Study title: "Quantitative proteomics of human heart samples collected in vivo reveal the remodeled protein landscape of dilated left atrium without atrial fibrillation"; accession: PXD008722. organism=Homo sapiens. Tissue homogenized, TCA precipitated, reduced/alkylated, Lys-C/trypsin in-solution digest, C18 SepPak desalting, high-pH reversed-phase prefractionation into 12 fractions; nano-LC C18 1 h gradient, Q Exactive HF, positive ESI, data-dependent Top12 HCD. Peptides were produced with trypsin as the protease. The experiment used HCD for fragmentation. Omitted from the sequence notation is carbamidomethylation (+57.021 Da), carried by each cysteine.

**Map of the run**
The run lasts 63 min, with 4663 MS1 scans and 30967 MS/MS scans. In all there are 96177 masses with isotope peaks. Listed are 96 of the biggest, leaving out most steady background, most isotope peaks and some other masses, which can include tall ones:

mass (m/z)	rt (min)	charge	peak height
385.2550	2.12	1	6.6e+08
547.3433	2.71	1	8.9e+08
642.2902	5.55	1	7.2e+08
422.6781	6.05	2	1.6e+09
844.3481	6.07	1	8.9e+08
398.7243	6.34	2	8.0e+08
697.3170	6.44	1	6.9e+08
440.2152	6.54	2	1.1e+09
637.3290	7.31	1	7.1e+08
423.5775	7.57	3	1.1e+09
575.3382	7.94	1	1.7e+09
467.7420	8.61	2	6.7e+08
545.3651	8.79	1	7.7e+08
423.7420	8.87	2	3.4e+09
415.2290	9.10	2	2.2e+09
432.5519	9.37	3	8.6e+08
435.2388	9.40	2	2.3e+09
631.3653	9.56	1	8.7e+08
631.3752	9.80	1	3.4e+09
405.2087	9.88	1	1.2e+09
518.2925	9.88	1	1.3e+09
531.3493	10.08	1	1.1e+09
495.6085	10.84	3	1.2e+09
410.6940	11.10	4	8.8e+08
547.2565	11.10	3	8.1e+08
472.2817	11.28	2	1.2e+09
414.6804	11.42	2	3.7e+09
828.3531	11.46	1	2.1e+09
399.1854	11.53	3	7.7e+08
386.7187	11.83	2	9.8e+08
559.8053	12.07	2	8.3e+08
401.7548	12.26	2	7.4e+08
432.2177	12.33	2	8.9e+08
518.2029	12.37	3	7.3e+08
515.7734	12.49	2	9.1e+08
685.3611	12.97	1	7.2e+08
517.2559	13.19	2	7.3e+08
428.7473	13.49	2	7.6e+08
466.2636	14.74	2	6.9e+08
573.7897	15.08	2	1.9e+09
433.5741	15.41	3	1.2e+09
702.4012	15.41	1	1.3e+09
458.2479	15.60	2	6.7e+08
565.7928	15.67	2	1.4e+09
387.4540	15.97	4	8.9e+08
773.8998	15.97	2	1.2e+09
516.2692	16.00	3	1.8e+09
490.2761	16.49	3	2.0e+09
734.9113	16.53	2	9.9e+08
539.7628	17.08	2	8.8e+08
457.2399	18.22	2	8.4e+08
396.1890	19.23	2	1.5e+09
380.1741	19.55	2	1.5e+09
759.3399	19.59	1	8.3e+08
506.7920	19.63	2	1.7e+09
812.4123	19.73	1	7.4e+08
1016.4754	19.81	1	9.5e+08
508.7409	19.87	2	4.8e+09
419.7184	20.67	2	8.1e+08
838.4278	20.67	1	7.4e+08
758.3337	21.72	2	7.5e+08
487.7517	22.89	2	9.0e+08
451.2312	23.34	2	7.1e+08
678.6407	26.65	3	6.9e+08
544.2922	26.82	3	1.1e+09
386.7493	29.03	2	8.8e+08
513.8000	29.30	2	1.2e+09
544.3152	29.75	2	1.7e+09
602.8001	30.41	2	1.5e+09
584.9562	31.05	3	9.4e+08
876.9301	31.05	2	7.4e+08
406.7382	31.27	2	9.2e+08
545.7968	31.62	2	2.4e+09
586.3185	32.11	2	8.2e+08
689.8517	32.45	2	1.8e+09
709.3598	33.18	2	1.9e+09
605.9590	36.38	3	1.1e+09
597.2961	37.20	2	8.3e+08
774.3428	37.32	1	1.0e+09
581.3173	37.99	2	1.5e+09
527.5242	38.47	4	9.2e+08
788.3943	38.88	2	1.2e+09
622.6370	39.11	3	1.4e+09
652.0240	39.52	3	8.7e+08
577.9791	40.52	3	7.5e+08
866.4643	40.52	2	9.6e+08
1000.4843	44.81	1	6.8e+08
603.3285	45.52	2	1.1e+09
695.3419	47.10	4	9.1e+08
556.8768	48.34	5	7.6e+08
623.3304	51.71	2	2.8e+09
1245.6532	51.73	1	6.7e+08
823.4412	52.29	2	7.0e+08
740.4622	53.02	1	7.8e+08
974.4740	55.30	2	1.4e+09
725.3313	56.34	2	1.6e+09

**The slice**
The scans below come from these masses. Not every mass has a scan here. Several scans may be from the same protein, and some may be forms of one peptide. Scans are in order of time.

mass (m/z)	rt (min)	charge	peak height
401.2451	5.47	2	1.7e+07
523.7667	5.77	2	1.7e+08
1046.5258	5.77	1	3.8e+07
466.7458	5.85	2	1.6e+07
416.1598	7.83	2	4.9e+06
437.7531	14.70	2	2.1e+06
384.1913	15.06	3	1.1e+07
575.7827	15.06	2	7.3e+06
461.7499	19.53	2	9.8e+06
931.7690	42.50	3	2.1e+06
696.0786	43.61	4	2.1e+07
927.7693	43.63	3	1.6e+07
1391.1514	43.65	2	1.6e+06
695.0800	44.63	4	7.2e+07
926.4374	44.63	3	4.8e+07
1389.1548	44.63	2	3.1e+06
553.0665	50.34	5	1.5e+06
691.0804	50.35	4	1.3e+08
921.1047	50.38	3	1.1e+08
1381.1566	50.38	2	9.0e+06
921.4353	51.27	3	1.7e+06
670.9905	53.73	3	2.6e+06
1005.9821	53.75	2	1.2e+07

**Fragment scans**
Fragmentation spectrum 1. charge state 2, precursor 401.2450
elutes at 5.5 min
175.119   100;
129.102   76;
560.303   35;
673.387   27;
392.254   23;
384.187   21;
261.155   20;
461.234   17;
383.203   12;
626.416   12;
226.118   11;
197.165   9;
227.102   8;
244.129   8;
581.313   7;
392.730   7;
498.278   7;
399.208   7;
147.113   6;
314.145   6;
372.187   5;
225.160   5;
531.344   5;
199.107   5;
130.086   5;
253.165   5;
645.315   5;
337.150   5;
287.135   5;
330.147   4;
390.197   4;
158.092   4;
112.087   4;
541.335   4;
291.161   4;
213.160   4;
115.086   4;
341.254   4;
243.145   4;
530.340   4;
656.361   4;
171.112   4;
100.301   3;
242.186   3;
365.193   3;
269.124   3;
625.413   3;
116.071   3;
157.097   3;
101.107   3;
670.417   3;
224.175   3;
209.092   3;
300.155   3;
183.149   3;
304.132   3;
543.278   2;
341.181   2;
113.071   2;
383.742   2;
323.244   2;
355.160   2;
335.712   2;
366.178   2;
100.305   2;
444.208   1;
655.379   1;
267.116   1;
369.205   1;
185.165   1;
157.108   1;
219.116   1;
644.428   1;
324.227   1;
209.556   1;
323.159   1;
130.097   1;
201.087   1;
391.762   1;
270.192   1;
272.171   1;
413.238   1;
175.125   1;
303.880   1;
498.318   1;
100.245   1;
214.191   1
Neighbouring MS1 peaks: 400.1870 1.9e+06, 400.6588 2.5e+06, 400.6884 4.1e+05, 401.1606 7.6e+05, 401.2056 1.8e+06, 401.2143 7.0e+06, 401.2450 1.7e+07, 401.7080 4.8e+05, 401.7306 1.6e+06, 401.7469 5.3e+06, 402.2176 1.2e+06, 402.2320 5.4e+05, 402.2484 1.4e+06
Proposed peptide: KLVAENK 99%
Protein: Hydroxyacyl-coenzyme A dehydrogenase, mitochondrial (HADH, Q16836)
Interpreted peaks: 129.102 is y1-H2O, 560.303 is y5, 673.387 is y6, 261.155 is y2, 461.234 is y4, 244.129 is y2-NH3, 392.730 is precursor-NH3²⁺, 147.113 is y1, 372.187 is y3-H2O, 225.160 is b2-NH3, 130.086 is y1-NH3, 390.197 is y3, 541.335 is b5, 341.254 is b3, 243.145 is y2-H2O, 656.361 is y6-NH3, 242.186 is b2, 101.107 is a1, 224.175 is b2-H2O, 300.155 is int. VAE, 543.278 is y5-NH3, 323.244 is b3-H2O, 444.208 is y4-NH3, 655.379 is b6, 324.227 is b3-NH3, 413.238 is int. LVAE, 214.191 is a2

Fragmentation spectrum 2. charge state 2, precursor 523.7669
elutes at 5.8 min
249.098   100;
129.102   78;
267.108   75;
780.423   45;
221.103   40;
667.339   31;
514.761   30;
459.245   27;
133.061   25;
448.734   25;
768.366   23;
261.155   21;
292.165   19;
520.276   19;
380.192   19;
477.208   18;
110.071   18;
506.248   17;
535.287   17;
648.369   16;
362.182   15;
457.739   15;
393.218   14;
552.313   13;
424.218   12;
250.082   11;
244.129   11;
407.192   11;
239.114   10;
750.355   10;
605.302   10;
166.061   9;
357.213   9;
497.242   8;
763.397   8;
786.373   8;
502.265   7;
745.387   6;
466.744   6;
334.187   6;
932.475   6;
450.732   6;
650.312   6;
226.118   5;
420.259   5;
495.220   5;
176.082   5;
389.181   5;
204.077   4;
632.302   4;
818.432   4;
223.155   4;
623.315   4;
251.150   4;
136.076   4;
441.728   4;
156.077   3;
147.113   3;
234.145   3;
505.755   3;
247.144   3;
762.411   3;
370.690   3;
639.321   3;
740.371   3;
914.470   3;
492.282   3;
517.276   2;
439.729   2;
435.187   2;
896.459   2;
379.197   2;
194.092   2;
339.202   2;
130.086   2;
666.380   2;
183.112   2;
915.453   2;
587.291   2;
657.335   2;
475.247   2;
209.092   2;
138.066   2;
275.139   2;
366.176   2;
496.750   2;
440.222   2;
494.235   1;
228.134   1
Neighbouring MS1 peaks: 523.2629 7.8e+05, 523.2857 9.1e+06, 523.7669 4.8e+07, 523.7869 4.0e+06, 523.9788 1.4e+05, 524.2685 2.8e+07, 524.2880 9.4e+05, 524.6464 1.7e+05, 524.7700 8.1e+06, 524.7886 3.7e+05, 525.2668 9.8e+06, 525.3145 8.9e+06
Proposed peptide: EHIDKYKN 99%
Protein: Medium-chain specific acyl-CoA dehydrogenase, mitochondrial (ACADM, P11310)
Interpreted peaks: 249.098 is b2-H2O, 267.108 is b2, 780.423 is y6, 667.339 is y5, 514.761 is precursor-H2O²⁺, 459.245 is y7²⁺, 133.061 is y1, 448.734 is b7-H2O²⁺, 768.366 is b6-H2O, 261.155 is y2, 292.165 is int. KY, 520.276 is int. IDKY, 380.192 is b3, 477.208 is b4-H2O, 110.071 is H immonium, 535.287 is y4-NH3, 362.182 is b3-H2O, 457.739 is b7²⁺, 552.313 is y4, 424.218 is y3, 244.129 is y2-NH3, 407.192 is y3-NH3, 239.114 is a2, 605.302 is b5-H2O, 357.213 is int. IDK, 763.397 is y6-NH3, 786.373 is b6, 450.732 is y7-NH3²⁺, 650.312 is y5-NH3, 420.259 is int. KYK, 495.220 is b4, 223.155 is int. HI-CO, 623.315 is b5, 251.150 is int. HI, 136.076 is Y immonium, 762.411 is y6-H2O, 914.470 is b7, 896.459 is b7-H2O, 366.176 is int. HID

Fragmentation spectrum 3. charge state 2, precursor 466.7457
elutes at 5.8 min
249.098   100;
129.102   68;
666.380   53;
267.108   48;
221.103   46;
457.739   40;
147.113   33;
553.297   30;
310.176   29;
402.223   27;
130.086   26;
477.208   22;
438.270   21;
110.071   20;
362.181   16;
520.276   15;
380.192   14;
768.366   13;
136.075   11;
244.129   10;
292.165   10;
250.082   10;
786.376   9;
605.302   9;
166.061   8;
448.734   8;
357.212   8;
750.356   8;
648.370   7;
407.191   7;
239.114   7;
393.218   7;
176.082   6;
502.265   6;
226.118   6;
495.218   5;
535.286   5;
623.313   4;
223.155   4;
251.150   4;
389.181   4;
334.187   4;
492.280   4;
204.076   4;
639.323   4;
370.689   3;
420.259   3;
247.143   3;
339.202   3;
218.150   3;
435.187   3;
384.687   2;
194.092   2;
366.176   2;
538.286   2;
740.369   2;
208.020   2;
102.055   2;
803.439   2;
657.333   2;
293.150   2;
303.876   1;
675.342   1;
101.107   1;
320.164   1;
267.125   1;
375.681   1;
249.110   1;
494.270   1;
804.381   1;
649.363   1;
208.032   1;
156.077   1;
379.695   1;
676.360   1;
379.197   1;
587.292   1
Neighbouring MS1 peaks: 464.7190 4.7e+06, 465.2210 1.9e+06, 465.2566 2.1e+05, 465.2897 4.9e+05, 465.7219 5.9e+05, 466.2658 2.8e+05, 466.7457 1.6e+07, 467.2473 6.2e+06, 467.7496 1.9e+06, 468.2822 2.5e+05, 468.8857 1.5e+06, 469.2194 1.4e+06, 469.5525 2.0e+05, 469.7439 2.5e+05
Against scan 2, this peptide measures about 114.04 Da lighter. Shared peaks include that scan's b2, b3, b4, b5 and b6. Shifted by that mass: scan 2's y2 to 147.113 (y1 here), y3 to 310.176 (y2 here), y4 to 438.270 (y3 here), y5 to 553.297 (y4 here), y6 to 666.380 (y5 here).
Proposed peptide: EHIDKYK 99%
Protein: Medium-chain specific acyl-CoA dehydrogenase, mitochondrial (ACADM, P11310)
Interpreted peaks: 249.098 is b2-H2O, 129.102 is y1-H2O, 666.380 is y5, 267.108 is b2, 457.739 is precursor-H2O²⁺, 147.113 is y1, 553.297 is y4, 310.176 is y2, 402.223 is y6²⁺, 130.086 is y1-NH3, 477.208 is b4-H2O, 438.270 is y3, 110.071 is H immonium, 362.181 is b3-H2O, 520.276 is int. IDKY, 380.192 is b3, 768.366 is b6-H2O, 136.075 is Y immonium, 244.129 is int. DK, 292.165 is y2-H2O, 786.376 is b6, 605.302 is b5-H2O, 357.212 is int. IDK, 648.370 is y5-H2O, 407.191 is int. DKY, 239.114 is a2, 393.218 is y6-H2O²⁺, 495.218 is b4, 535.286 is y4-H2O, 623.313 is b5, 223.155 is int. HI-CO, 251.150 is int. HI, 420.259 is y3-H2O, 384.687 is b6-H2O²⁺, 366.176 is int. HID, 102.055 is a1, 803.439 is y6, 293.150 is y2-NH3, 101.107 is K immonium, 494.270 is int. HIDK

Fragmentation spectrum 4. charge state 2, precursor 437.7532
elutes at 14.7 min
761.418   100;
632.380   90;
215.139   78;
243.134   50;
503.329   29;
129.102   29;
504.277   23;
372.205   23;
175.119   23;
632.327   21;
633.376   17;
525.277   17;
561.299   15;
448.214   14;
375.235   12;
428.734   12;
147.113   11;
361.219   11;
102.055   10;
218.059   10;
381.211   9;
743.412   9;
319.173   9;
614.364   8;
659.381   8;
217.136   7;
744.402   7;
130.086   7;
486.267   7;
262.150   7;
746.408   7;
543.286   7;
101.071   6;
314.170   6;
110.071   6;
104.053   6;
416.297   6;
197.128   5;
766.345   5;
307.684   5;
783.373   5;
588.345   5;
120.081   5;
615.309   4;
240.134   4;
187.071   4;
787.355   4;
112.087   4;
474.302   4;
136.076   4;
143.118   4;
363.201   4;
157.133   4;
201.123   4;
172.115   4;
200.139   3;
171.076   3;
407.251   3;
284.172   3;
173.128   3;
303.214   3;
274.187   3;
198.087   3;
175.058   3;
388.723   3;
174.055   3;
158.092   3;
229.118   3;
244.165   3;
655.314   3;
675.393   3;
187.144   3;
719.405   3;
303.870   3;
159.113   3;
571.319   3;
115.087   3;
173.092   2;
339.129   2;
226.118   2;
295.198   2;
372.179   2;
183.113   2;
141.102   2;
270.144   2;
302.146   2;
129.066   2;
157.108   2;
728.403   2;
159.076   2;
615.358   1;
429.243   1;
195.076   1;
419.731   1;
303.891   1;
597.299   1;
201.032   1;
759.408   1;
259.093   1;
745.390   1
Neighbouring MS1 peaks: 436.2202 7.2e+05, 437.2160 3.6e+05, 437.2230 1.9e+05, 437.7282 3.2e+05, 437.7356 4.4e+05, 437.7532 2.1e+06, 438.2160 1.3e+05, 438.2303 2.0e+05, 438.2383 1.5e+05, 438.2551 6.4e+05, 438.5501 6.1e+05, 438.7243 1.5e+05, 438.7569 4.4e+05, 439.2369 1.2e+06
Proposed peptide: IEESLRK 98%
Protein: Hydroxyacyl-coenzyme A dehydrogenase, mitochondrial (HADH, Q16836) (or a close relative)
Interpreted peaks: 761.418 is y6, 632.380 is y5, 215.139 is a2, 243.134 is b2, 503.329 is y4, 129.102 is y1-H2O, 372.205 is y6-H2O²⁺, 147.113 is y1, 102.055 is E immonium, 381.211 is y6²⁺, 743.412 is y6-H2O, 614.364 is y5-H2O, 130.086 is y1-NH3, 486.267 is int. ESLR, 416.297 is y3, 307.684 is y5-H2O²⁺, 112.087 is R-NH3 immonium, 201.123 is int. SL, 173.128 is int. SL-CO, 303.214 is y2, 372.179 is b3, 183.113 is int. SL-H2O, 728.403 is b6, 429.243 is precursor-NH3²⁺, 259.093 is int. EE

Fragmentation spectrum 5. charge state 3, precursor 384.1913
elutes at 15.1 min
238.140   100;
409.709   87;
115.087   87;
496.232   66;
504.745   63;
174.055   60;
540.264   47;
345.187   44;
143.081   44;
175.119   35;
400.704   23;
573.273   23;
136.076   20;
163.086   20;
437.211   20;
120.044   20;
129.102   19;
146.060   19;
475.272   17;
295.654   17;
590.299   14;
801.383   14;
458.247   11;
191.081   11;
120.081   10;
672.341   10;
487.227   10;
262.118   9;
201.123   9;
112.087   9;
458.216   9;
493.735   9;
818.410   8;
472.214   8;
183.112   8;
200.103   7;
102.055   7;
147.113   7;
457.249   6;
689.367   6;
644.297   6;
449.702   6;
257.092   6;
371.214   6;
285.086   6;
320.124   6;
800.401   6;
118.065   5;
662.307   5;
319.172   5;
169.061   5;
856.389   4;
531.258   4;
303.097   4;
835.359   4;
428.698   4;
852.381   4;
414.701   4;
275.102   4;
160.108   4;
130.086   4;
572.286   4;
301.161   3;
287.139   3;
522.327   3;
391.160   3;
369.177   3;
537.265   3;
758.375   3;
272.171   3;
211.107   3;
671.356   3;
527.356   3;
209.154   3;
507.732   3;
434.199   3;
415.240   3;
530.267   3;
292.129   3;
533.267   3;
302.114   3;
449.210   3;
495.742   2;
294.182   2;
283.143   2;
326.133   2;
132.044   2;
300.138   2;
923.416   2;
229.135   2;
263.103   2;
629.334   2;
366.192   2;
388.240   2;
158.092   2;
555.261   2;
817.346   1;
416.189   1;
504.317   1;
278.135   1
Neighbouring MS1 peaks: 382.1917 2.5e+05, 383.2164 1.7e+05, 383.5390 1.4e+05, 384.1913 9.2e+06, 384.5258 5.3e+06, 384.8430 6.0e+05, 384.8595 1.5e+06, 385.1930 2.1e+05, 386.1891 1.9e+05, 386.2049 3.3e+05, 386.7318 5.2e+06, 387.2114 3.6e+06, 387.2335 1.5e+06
Proposed peptide: AAW[Trp->Kynurenin]EVDSGRR 90%
Protein: Medium-chain specific acyl-CoA dehydrogenase, mitochondrial (ACADM, P11310)
Interpreted peaks: 238.140 is y4²⁺, 409.709 is y7²⁺, 115.087 is a2, 496.232 is y8-NH3²⁺, 504.745 is y8²⁺, 540.264 is y9²⁺, 345.187 is y6²⁺, 143.081 is b2, 175.119 is y1, 400.704 is y7-H2O²⁺, 573.273 is y5-NH3, 475.272 is y4, 295.654 is y5²⁺, 590.299 is y5, 801.383 is y7-NH3, 458.247 is y4-NH3, 672.341 is y6-NH3, 262.118 is int. AW[Trp->Kynurenin], 112.087 is R-NH3 immonium, 818.410 is y7, 102.055 is E immonium, 689.367 is y6, 371.214 is y3-NH3, 320.124 is int. W[Trp->Kynurenin]E, 800.401 is y7-H2O, 531.258 is y9-H2O²⁺, 572.286 is y5-H2O, 301.161 is int. SGR, 287.139 is y5-NH3²⁺, 391.160 is int. AW[Trp->Kynurenin]E, 671.356 is y6-H2O, 292.129 is int. W[Trp->Kynurenin]E-CO, 302.114 is int. W[Trp->Kynurenin]E-H2O, 495.742 is y8-H2O²⁺, 229.135 is y4-H2O²⁺, 388.240 is y3, 158.092 is y1-NH3, 416.189 is int. DSGR

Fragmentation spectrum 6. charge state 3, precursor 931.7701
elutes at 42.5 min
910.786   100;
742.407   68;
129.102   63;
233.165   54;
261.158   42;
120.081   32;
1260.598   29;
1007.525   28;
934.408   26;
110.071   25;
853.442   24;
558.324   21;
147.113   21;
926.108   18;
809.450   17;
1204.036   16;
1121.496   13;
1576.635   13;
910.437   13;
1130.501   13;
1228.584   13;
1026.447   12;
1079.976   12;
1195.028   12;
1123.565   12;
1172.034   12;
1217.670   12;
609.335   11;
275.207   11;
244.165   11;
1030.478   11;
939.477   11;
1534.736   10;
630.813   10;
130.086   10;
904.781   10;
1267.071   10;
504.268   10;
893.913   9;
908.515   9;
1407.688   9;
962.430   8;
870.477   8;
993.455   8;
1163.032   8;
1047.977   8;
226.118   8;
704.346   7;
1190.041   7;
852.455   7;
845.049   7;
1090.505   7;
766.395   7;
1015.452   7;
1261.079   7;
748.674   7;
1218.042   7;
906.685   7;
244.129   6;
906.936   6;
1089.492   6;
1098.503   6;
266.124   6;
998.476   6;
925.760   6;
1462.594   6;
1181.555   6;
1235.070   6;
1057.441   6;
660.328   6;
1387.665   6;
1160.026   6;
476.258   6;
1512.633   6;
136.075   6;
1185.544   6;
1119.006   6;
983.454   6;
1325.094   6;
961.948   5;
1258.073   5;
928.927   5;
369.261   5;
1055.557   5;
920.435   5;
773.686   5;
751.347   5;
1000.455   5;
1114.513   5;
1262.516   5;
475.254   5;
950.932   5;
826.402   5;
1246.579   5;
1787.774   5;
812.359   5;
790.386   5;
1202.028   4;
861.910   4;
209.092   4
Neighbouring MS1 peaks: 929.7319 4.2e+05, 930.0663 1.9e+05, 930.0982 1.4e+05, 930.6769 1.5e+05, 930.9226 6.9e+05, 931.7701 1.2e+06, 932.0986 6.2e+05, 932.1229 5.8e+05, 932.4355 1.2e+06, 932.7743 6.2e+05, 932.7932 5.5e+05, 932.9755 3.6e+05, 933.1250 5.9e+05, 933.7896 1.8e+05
Proposed peptide: FIVDGW[Oxidation]HEM[Oxidation]DAENPLHQPSPSLNK 75%; alternatively another sequence or form 25%
Protein: Hydroxyacyl-coenzyme A dehydrogenase, mitochondrial (HADH, Q16836), if the peptide is right
Interpreted peaks: 742.407 is y7, 129.102 is y1-H2O, 233.165 is a2, 261.158 is b2, 120.081 is F immonium, 1007.525 is y9, 110.071 is H immonium, 853.442 is y8-NH3, 558.324 is y5, 147.113 is y1, 1576.635 is b13, 910.437 is precursor-CH4SO³⁺, 1026.447 is b17²⁺, 1217.670 is y11, 609.335 is y11²⁺, 1030.478 is y18²⁺, 130.086 is y1-NH3, 1267.071 is b22²⁺, 504.268 is y9²⁺, 226.118 is int. QP, 852.455 is y8-H2O, 845.049 is y22³⁺, 766.395 is y14²⁺, 244.129 is y2-NH3, 266.124 is int. HQ, 998.476 is y18-CH4SO²⁺, 925.760 is precursor-H2O³⁺, 1462.594 is b12, 1160.026 is y20²⁺, 476.258 is int. PLHQ, 1512.633 is b13-CH4SO, 961.948 is y17²⁺, 1258.073 is b22-H2O²⁺, 1000.455 is b8, 1262.516 is b10, 475.254 is b4, 1202.028 is b21-NH3²⁺

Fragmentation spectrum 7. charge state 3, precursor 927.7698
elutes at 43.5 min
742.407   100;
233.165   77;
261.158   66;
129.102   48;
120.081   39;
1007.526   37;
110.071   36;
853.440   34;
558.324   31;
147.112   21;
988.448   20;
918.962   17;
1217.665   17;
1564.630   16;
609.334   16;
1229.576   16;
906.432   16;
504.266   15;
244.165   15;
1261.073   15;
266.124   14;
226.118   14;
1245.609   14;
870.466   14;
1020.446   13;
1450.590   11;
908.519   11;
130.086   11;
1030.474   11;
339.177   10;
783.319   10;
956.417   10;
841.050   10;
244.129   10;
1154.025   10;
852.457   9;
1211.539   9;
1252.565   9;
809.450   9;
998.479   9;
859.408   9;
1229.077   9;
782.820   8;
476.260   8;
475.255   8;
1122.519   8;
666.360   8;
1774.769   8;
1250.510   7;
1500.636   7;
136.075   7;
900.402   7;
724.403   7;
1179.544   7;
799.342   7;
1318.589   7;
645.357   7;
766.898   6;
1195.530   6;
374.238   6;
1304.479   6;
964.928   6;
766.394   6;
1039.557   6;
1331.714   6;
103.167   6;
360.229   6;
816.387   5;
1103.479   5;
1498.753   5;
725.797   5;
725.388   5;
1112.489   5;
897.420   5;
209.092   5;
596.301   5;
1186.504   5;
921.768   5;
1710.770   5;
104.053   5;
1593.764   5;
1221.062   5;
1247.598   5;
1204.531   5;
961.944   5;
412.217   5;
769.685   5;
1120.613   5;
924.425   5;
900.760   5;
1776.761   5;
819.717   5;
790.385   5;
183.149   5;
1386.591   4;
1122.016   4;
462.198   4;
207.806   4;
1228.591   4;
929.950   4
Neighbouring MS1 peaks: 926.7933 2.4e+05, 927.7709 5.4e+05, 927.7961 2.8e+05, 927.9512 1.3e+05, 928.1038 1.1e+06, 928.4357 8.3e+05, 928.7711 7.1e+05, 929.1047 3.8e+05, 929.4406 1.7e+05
Proposed peptide: FIVDGW[Trp->Kynurenin]HEM[Oxidation]DAENPLHQPSPSLNK 85%; alternatively another sequence or form 15%
Protein: Hydroxyacyl-coenzyme A dehydrogenase, mitochondrial (HADH, Q16836)
Interpreted peaks: 742.407 is y7, 233.165 is a2, 261.158 is b2, 129.102 is y1-H2O, 120.081 is F immonium, 1007.526 is y9, 110.071 is H immonium, 853.440 is y8-NH3, 558.324 is y5, 147.112 is y1, 988.448 is b8, 1217.665 is y11, 1564.630 is b13, 609.334 is y11²⁺, 906.432 is precursor-CH4SO³⁺, 504.266 is y9²⁺, 1261.073 is b22²⁺, 266.124 is int. HQ, 226.118 is int. QP, 870.466 is y8, 1020.446 is b17²⁺, 1450.590 is b12, 130.086 is y1-NH3, 1030.474 is y18²⁺, 783.319 is b13²⁺ M+1, 956.417 is b16²⁺, 841.050 is y22³⁺, 244.129 is y2-NH3, 1154.025 is y20²⁺, 852.457 is y8-H2O, 1211.539 is y21²⁺, 1252.565 is b22-NH3²⁺, 998.479 is y18-CH4SO²⁺, 859.408 is b7, 782.820 is b13²⁺, 476.260 is int. PLHQ, 475.255 is b4, 666.360 is y12²⁺, 1774.769 is b15, 1250.510 is b10, 1500.636 is b13-CH4SO, 724.403 is y7-H2O, 1179.544 is y21-CH4SO²⁺, 645.357 is y6, 766.898 is y14²⁺ M+1, 1195.530 is b21-H2O²⁺, 374.238 is y3, 766.394 is y14²⁺, 1331.714 is y12, 360.229 is b3, 1103.479 is b19-H2O²⁺, 725.797 is b12²⁺, 725.388 is y7-NH3, 1112.489 is b19²⁺, 897.420 is y16²⁺, 596.301 is int. PSPSLN, 921.768 is precursor-H2O³⁺, 1710.770 is b15-CH4SO, 104.053 is M immonium, 1204.531 is b21²⁺, 961.944 is y17²⁺, 412.217 is int. PSLN, 1120.613 is y10, 1386.591 is b12-CH4SO, 462.198 is int. VDGW[Trp->Kynurenin], 929.950 is y17-CH4SO²⁺

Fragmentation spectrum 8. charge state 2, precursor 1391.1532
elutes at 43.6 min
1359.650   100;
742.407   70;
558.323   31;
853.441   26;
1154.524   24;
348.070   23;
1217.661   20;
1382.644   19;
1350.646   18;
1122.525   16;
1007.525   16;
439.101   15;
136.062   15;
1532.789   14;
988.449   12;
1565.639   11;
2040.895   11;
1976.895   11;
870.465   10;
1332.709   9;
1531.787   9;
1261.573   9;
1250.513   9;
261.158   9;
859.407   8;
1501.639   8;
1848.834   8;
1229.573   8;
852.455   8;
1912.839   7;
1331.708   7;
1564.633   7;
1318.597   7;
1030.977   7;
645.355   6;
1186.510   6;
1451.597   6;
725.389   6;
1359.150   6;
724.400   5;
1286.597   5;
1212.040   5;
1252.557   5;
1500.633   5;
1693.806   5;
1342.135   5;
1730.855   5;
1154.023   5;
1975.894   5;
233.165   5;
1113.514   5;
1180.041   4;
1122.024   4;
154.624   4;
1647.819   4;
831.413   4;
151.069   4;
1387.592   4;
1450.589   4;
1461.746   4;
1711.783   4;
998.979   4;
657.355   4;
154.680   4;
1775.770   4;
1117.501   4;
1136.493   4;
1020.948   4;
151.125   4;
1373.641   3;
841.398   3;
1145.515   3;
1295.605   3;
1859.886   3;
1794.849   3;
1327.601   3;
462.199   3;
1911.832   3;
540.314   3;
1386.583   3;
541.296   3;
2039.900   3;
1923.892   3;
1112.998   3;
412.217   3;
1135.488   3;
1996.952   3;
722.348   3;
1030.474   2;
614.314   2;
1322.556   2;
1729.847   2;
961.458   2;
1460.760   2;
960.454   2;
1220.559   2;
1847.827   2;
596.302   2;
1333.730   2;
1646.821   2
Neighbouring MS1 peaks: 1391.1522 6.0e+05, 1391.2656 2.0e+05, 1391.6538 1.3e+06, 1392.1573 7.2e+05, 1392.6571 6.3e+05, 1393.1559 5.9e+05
Same neutral mass as scan 7, in a different charge state and at about the same time. Shared peaks include scan 7's y6, y7, y8, y9, y11, y12, y18²⁺ and y20²⁺.
Proposed peptide: FIVDGW[Trp->Kynurenin]HEM[Oxidation]DAENPLHQPSPSLNK 85%; alternatively another sequence or form 15%
Protein: Hydroxyacyl-coenzyme A dehydrogenase, mitochondrial (HADH, Q16836)
Interpreted peaks: 742.407 is y7, 558.323 is y5, 853.441 is y8-NH3, 1217.661 is y11, 1382.644 is precursor-NH3²⁺, 1007.525 is y9, 1532.789 is y14 M+1, 988.449 is b8, 1565.639 is b13 M+1, 870.465 is y8, 1332.709 is y12 M+1, 1531.787 is y14, 1250.513 is b10, 261.158 is b2, 859.407 is b7, 1501.639 is b13-CH4SO M+1, 852.455 is y8-H2O, 1331.708 is y12, 1564.633 is b13, 645.355 is y6, 1186.510 is b10-CH4SO, 1451.597 is b12 M+1, 1359.150 is precursor-CH4SO²⁺, 724.400 is y7-H2O, 1252.557 is b22-NH3²⁺, 1500.633 is b13-CH4SO, 1730.855 is y16-CH4SO M+1, 1154.023 is y20²⁺, 1975.894 is b17-CH4SO, 233.165 is a2, 1122.024 is y20-CH4SO²⁺, 1647.819 is y15 M+1, 831.413 is a7, 1450.589 is b12, 657.355 is y12-H2O²⁺, 1136.493 is b9 M+1, 841.398 is b7-H2O, 1145.515 is y20-NH3²⁺, 462.199 is int. VDGW[Trp->Kynurenin], 1911.832 is b16, 540.314 is y5-H2O, 541.296 is y5-NH3, 2039.900 is b17, 412.217 is int. PSLN, 1135.488 is b9, 722.348 is b6, 1030.474 is y18²⁺, 1729.847 is y16-CH4SO, 961.458 is a8 M+1, 960.454 is a8, 1847.827 is b16-CH4SO, 596.302 is int. PSPSLN, 1646.821 is y15

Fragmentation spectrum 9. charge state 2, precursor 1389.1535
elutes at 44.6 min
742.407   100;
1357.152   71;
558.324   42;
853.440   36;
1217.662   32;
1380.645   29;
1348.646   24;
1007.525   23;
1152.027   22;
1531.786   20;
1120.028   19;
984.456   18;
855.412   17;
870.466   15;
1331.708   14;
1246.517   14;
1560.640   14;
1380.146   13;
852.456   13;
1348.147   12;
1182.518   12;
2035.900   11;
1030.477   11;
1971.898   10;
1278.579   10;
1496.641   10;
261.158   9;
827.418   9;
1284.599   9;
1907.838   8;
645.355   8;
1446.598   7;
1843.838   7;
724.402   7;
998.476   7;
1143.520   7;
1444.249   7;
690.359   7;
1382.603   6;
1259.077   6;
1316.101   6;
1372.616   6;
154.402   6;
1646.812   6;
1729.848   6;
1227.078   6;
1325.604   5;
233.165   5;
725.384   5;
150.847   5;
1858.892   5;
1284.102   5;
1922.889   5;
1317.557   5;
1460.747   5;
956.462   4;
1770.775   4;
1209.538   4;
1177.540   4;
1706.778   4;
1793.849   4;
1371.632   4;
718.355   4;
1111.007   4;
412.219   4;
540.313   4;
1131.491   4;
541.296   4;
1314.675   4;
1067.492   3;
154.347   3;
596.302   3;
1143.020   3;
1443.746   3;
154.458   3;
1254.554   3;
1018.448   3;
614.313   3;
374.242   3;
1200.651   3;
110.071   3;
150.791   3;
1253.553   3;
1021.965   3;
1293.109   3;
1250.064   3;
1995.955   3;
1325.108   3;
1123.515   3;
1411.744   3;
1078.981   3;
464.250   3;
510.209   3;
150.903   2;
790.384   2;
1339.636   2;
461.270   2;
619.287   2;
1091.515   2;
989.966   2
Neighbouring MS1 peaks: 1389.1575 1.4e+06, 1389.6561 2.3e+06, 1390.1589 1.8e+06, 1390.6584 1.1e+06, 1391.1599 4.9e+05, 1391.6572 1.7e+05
Against scan 7, this peptide measures about 4.00 Da lighter. Shared peaks include that scan's y5, y6, y7, y8, y9, y11, y12 and y18²⁺. Moved by the same mass: that scan's b7 to 855.412, b8 to 984.456, b10 to 1246.517, b12 to 1446.598, b13 to 1560.640.
Proposed peptide: FIVDGWHEM[Oxidation]DAENPLHQPSPSLNK 99%
Protein: Hydroxyacyl-coenzyme A dehydrogenase, mitochondrial (HADH, Q16836)
Interpreted peaks: 742.407 is y7, 1357.152 is precursor-CH4SO²⁺, 558.324 is y5, 853.440 is y8-NH3, 1217.662 is y11, 1380.645 is precursor-NH3²⁺, 1007.525 is y9, 1152.027 is y20²⁺, 1531.786 is y14, 1120.028 is y20-CH4SO²⁺, 984.456 is b8, 855.412 is b7, 870.466 is y8, 1331.708 is y12, 1246.517 is b10, 1560.640 is b13, 1380.146 is precursor-H2O²⁺, 852.456 is y8-H2O, 1182.518 is b10-CH4SO, 2035.900 is b17, 1030.477 is y18²⁺, 1971.898 is b17-CH4SO, 1496.641 is b13-CH4SO, 261.158 is b2, 827.418 is a7, 1907.838 is b16, 645.355 is y6, 1446.598 is b12, 1843.838 is b16-CH4SO, 724.402 is y7-H2O, 998.476 is y18-CH4SO²⁺, 1143.520 is y20-NH3²⁺, 690.359 is a6, 1382.603 is b12-CH4SO, 1259.077 is b22²⁺, 1316.101 is b23²⁺, 1646.812 is y15, 1729.848 is y16-CH4SO, 233.165 is a2, 725.384 is y7-NH3, 1858.892 is y17-CH4SO, 1922.889 is y17, 1317.557 is b11, 1460.747 is y13, 956.462 is a8, 1770.775 is b15, 1209.538 is y21²⁺, 1177.540 is y21-CH4SO²⁺, 1706.778 is b15-CH4SO, 1793.849 is y16, 718.355 is b6, 412.219 is int. PSLN, 540.313 is y5-H2O, 1131.491 is b9, 541.296 is y5-NH3, 1314.675 is y12-NH3, 1067.492 is b9-CH4SO, 596.302 is int. PSPSLN, 1143.020 is y20-H2O²⁺, 1254.554 is b11-CH4SO M+1, 1018.448 is b17²⁺, 374.242 is y3, 110.071 is H immonium, 1253.553 is b11-CH4SO, 1021.965 is y18-NH3²⁺, 1250.064 is b22-H2O²⁺, 1995.955 is y18-CH4SO, 1123.515 is y19²⁺, 510.209 is int. GWHE, 461.270 is y4, 1091.515 is y19-CH4SO²⁺

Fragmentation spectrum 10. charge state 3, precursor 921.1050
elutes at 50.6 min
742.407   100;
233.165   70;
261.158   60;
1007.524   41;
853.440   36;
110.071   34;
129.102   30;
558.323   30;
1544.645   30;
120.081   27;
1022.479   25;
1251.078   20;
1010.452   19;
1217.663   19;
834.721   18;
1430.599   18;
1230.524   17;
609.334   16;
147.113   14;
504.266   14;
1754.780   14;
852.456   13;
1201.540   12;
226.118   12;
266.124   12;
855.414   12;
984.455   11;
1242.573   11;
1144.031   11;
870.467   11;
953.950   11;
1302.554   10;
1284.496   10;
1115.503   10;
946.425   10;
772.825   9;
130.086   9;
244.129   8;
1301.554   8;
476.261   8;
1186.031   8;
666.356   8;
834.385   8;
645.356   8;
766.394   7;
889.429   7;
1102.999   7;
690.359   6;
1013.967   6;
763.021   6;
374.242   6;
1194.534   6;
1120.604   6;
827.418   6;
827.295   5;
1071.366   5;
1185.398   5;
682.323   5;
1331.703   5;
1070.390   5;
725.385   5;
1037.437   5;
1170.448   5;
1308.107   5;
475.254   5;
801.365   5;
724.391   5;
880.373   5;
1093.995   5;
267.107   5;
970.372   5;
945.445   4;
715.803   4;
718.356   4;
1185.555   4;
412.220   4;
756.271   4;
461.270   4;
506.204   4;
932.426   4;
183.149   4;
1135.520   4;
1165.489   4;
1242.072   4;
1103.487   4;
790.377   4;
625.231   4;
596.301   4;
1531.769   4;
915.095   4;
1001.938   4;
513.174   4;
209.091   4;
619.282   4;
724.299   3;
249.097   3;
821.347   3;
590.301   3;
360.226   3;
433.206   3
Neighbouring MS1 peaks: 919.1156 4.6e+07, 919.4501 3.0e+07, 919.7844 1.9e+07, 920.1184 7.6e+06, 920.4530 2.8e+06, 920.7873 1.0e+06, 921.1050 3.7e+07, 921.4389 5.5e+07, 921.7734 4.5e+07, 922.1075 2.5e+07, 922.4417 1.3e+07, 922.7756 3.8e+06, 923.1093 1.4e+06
Compared with scan 9, the neutral mass is about 16.00 Da lighter. The peaks in common include scan 9's y4, y5, y6, y7, y8, y9, y11 and y12. Moved by the same mass: that scan's b9 to 1115.503, b10 to 1230.524, b11 to 1301.554, b12 to 1430.599, b13 to 1544.645.
Proposed peptide: FIVDGWHEMDAENPLHQPSPSLNK 99%
Protein: Hydroxyacyl-coenzyme A dehydrogenase, mitochondrial (HADH, Q16836)
Interpreted peaks: 742.407 is y7, 233.165 is a2, 261.158 is b2, 1007.524 is y9, 853.440 is y8-NH3, 110.071 is H immonium, 129.102 is y1-H2O, 558.323 is y5, 1544.645 is b13, 120.081 is F immonium, 1022.479 is y18²⁺, 1251.078 is b22²⁺, 1010.452 is b17²⁺, 1217.663 is y11, 834.721 is y22³⁺ M+1, 1430.599 is b12, 1230.524 is b10, 609.334 is y11²⁺, 147.113 is y1, 504.266 is y9²⁺, 1754.780 is b15, 852.456 is y8-H2O, 1201.540 is y21²⁺, 226.118 is int. QP, 266.124 is int. HQ, 855.414 is b7, 984.455 is b8, 1242.573 is b22-NH3²⁺, 1144.031 is y20²⁺, 870.467 is y8, 953.950 is y17²⁺, 1302.554 is b11 M+1, 1115.503 is b9, 946.425 is b16²⁺, 772.825 is b13²⁺, 130.086 is y1-NH3, 244.129 is y2-NH3, 1301.554 is b11, 476.261 is int. PLHQ, 1186.031 is b21-NH3²⁺, 666.356 is y12²⁺, 834.385 is y22³⁺, 645.356 is y6, 766.394 is y14²⁺, 889.429 is y16²⁺, 690.359 is a6, 1013.967 is y18-NH3²⁺, 374.242 is y3, 1194.534 is b21²⁺, 1120.604 is y10, 827.418 is a7, 1331.703 is y12, 725.385 is y7-NH3, 1308.107 is b23²⁺, 475.254 is b4, 801.365 is y21³⁺, 724.391 is y7-H2O, 267.107 is int. HE, 945.445 is y17-NH3²⁺, 715.803 is b12²⁺, 718.356 is b6, 412.220 is int. PSLN, 461.270 is y4, 1135.520 is y20-NH3²⁺, 1242.072 is b22-H2O²⁺, 596.301 is int. PSPSLN, 915.095 is precursor-H2O³⁺, 1001.938 is b17-NH3²⁺, 513.174 is int. HEMD, 249.097 is int. HE-H2O, 821.347 is b14²⁺, 360.226 is b3

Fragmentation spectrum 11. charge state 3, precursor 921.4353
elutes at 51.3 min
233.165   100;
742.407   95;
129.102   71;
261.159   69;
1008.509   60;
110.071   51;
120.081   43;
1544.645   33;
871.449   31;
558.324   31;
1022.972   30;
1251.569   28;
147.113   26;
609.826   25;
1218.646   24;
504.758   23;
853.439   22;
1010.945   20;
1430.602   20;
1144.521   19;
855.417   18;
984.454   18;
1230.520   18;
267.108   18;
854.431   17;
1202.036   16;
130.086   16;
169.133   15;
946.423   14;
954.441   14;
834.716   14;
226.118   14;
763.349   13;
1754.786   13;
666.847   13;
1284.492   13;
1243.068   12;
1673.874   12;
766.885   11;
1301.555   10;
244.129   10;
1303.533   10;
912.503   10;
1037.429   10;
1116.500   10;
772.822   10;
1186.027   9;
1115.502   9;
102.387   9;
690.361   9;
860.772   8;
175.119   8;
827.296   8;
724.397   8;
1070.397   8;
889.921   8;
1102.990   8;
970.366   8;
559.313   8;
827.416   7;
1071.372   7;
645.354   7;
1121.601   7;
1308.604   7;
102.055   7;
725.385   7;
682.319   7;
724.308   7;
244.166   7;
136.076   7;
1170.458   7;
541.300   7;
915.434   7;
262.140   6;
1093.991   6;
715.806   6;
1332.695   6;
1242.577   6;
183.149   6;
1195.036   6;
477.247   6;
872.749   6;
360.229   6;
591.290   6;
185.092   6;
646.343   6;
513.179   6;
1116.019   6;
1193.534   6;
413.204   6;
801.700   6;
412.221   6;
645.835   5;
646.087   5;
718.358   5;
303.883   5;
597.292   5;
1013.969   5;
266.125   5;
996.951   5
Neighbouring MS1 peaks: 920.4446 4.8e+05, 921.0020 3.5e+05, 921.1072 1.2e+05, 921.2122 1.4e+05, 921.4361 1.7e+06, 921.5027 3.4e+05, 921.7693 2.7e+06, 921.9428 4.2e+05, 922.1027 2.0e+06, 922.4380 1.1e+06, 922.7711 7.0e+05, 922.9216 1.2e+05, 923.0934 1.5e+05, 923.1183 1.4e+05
Compared with scan 10, the neutral mass is about 0.99 Da heavier. The peaks in common include scan 10's b13, b13²⁺, b15, b16²⁺, y1, y5, y6 and y7. Shifted by that mass, divided by the ion's charge: that scan's b17²⁺ to 1010.945, b21²⁺ to 1195.036, b22²⁺ to 1251.569, b23²⁺ to 1308.604, y8 to 871.449.
Proposed peptide: FIVDGWHEMDAENPLHQ[Deamidated]PSPSLNK 98%
Protein: Hydroxyacyl-coenzyme A dehydrogenase, mitochondrial (HADH, Q16836)
Interpreted peaks: 233.165 is a2, 742.407 is y7, 129.102 is y1-H2O, 261.159 is b2, 1008.509 is y9, 110.071 is H immonium, 120.081 is F immonium, 1544.645 is b13, 871.449 is y8, 558.324 is y5, 1022.972 is y18²⁺, 1251.569 is b22²⁺, 147.113 is y1, 609.826 is y11²⁺, 1218.646 is y11, 504.758 is y9²⁺, 853.439 is y8-H2O, 1010.945 is b17²⁺, 1430.602 is b12, 1144.521 is y20²⁺, 855.417 is b7, 984.454 is b8, 1230.520 is b10, 267.108 is int. HE, 854.431 is y8-NH3, 1202.036 is y21²⁺, 130.086 is y1-NH3, 946.423 is b16²⁺, 954.441 is y17²⁺, 834.716 is y22³⁺, 1754.786 is b15, 666.847 is y12²⁺, 1243.068 is b22-NH3²⁺, 766.885 is y14²⁺, 1301.555 is b11, 244.129 is y2-NH3, 1116.500 is b9 M+1, 772.822 is b13²⁺, 1186.027 is b21-H2O²⁺, 1115.502 is b9, 690.361 is a6, 724.397 is y7-H2O, 889.921 is y16²⁺, 1102.990 is b19²⁺, 827.416 is a7, 645.354 is y6, 1121.601 is y10, 1308.604 is b23²⁺, 102.055 is E immonium, 725.385 is y7-NH3, 541.300 is y5-NH3, 915.434 is precursor-H2O³⁺, 1093.991 is b19-H2O²⁺, 715.806 is b12²⁺, 1332.695 is y12, 1242.577 is b22-H2O²⁺, 1195.036 is b21²⁺, 477.247 is int. PLHQ[Deamidated], 360.229 is b3, 185.092 is int. PS, 513.179 is int. HEMD, 1116.019 is y19²⁺, 1193.534 is y21-NH3²⁺, 412.221 is int. PSLN, 718.358 is b6, 1013.969 is y18-H2O²⁺

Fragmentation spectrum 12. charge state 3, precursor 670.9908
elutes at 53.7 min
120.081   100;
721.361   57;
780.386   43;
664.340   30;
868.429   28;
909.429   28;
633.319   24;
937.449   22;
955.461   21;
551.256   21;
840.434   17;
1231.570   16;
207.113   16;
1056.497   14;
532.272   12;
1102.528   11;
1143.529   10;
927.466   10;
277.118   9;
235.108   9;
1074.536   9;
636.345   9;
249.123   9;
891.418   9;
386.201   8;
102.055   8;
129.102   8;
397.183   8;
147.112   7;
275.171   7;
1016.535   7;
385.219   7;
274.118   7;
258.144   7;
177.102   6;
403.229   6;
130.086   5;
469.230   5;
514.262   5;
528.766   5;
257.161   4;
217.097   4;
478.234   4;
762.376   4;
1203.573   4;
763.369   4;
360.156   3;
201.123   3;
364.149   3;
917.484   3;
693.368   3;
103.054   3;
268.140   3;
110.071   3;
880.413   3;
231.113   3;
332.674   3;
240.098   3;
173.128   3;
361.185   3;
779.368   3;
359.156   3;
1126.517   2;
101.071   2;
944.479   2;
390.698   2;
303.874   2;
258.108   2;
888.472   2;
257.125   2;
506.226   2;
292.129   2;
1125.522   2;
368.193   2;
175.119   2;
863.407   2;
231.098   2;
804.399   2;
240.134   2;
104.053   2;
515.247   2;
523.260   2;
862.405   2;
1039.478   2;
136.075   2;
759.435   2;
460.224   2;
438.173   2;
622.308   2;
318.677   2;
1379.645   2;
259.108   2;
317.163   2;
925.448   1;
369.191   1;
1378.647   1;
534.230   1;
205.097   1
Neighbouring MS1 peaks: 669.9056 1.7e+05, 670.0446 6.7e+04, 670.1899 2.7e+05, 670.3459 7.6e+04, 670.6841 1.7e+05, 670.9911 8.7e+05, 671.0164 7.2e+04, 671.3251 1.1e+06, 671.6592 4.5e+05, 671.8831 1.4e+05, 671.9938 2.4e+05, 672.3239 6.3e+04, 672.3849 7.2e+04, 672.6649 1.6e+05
Proposed peptide: [Gln->pyro-Glu]-QREPGLGFSFEFTEQQK 99%
Protein: Medium-chain specific acyl-CoA dehydrogenase, mitochondrial (ACADM, P11310)
Interpreted peaks: 120.081 is F immonium, 721.361 is b7, 780.386 is y6, 664.340 is b6, 868.429 is b8, 909.429 is y7, 633.319 is y5, 937.449 is b9-H2O, 955.461 is b9, 551.256 is b5, 840.434 is a8, 1231.570 is b11, 207.113 is int. FS-CO, 1056.497 is y8, 532.272 is y4, 1102.528 is b10, 1143.529 is y9, 927.466 is a9, 277.118 is int. FE, 235.108 is int. FS, 1074.536 is a10, 636.345 is a6, 249.123 is int. FT, 891.418 is y7-H2O, 386.201 is y3-NH3, 102.055 is E immonium, 129.102 is y1-H2O, 397.183 is b3, 147.112 is y1, 275.171 is y2, 385.219 is y3-H2O, 274.118 is int. GFS-H2O, 258.144 is y2-NH3, 177.102 is int. GF-CO, 403.229 is y3, 130.086 is y1-NH3, 469.230 is b9-H2O²⁺, 514.262 is y4-H2O, 257.161 is y2-H2O, 217.097 is int. FS-H2O, 478.234 is b9²⁺, 762.376 is y6-H2O, 1203.573 is a11, 364.149 is int. SFE, 693.368 is a7, 268.140 is b2, 231.113 is int. FT-H2O, 332.674 is b6²⁺, 240.098 is int. EQ-H2O, 361.185 is b7²⁺, 359.156 is int. TEQ, 1126.517 is y9-H2O M+1, 101.071 is Q immonium, 390.698 is y6²⁺, 258.108 is int. EQ, 257.125 is int. QQ, 506.226 is int. FTEQ, 292.129 is int. GFS, 1125.522 is y9-H2O, 863.407 is y15-H2O²⁺, 231.098 is int. TE, 515.247 is y4-NH3, 523.260 is a5, 1039.478 is y8-NH3, 1379.645 is b12 M+1, 259.108 is int. FE-H2O, 317.163 is y5²⁺, 369.191 is a3, 1378.647 is b12, 534.230 is b5-NH3, 205.097 is int. GF

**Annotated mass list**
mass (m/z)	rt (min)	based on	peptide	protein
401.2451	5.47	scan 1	KLVAENK	HADH
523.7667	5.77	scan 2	EHIDKYKN	ACADM
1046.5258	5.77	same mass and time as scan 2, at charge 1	EHIDKYKN	ACADM
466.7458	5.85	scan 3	EHIDKYK	ACADM
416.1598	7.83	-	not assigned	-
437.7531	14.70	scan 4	IEESLRK	HADH (or a close relative)
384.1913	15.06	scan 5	AAW[Trp->Kynurenin]EVDSGRR	ACADM
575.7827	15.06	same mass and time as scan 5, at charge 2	AAW[Trp->Kynurenin]EVDSGRR	ACADM
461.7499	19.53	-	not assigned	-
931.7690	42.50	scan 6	FIVDGW[Oxidation]HEM[Oxidation]DAENPLHQPSPSLNK (uncertain)	HADH, if the peptide is right
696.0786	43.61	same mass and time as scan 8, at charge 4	FIVDGW[Trp->Kynurenin]HEM[Oxidation]DAENPLHQPSPSLNK	HADH
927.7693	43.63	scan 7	FIVDGW[Trp->Kynurenin]HEM[Oxidation]DAENPLHQPSPSLNK	HADH
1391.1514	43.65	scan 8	FIVDGW[Trp->Kynurenin]HEM[Oxidation]DAENPLHQPSPSLNK	HADH
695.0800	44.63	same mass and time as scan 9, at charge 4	FIVDGWHEM[Oxidation]DAENPLHQPSPSLNK	HADH
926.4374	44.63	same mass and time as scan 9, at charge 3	FIVDGWHEM[Oxidation]DAENPLHQPSPSLNK	HADH
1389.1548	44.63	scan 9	FIVDGWHEM[Oxidation]DAENPLHQPSPSLNK	HADH
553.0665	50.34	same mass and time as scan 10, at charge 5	FIVDGWHEMDAENPLHQPSPSLNK	HADH
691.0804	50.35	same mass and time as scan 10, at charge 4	FIVDGWHEMDAENPLHQPSPSLNK	HADH
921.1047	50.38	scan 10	FIVDGWHEMDAENPLHQPSPSLNK	HADH
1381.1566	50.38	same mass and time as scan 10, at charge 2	FIVDGWHEMDAENPLHQPSPSLNK	HADH
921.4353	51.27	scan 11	FIVDGWHEMDAENPLHQ[Deamidated]PSPSLNK	HADH
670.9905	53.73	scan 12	[Gln->pyro-Glu]-QREPGLGFSFEFTEQQK	ACADM
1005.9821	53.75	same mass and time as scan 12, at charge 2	[Gln->pyro-Glu]-QREPGLGFSFEFTEQQK	ACADM

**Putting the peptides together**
- Scans 1, 4, 7, 8, 9, 10 and 11: 3 peptides of Hydroxyacyl-coenzyme A dehydrogenase, mitochondrial (HADH, Q16836). These scans cover residues 70-76 and 272-301 of its 314 residues. 1 of the peptides could also come from a close relative. Scan 6 may belong here too.
- Scans 2, 3, 5 and 12: 4 peptides of Medium-chain specific acyl-CoA dehydrogenase, mitochondrial (ACADM, P11310). These scans cover residues 30-46, 340-349 and 414-421 of its 421 residues.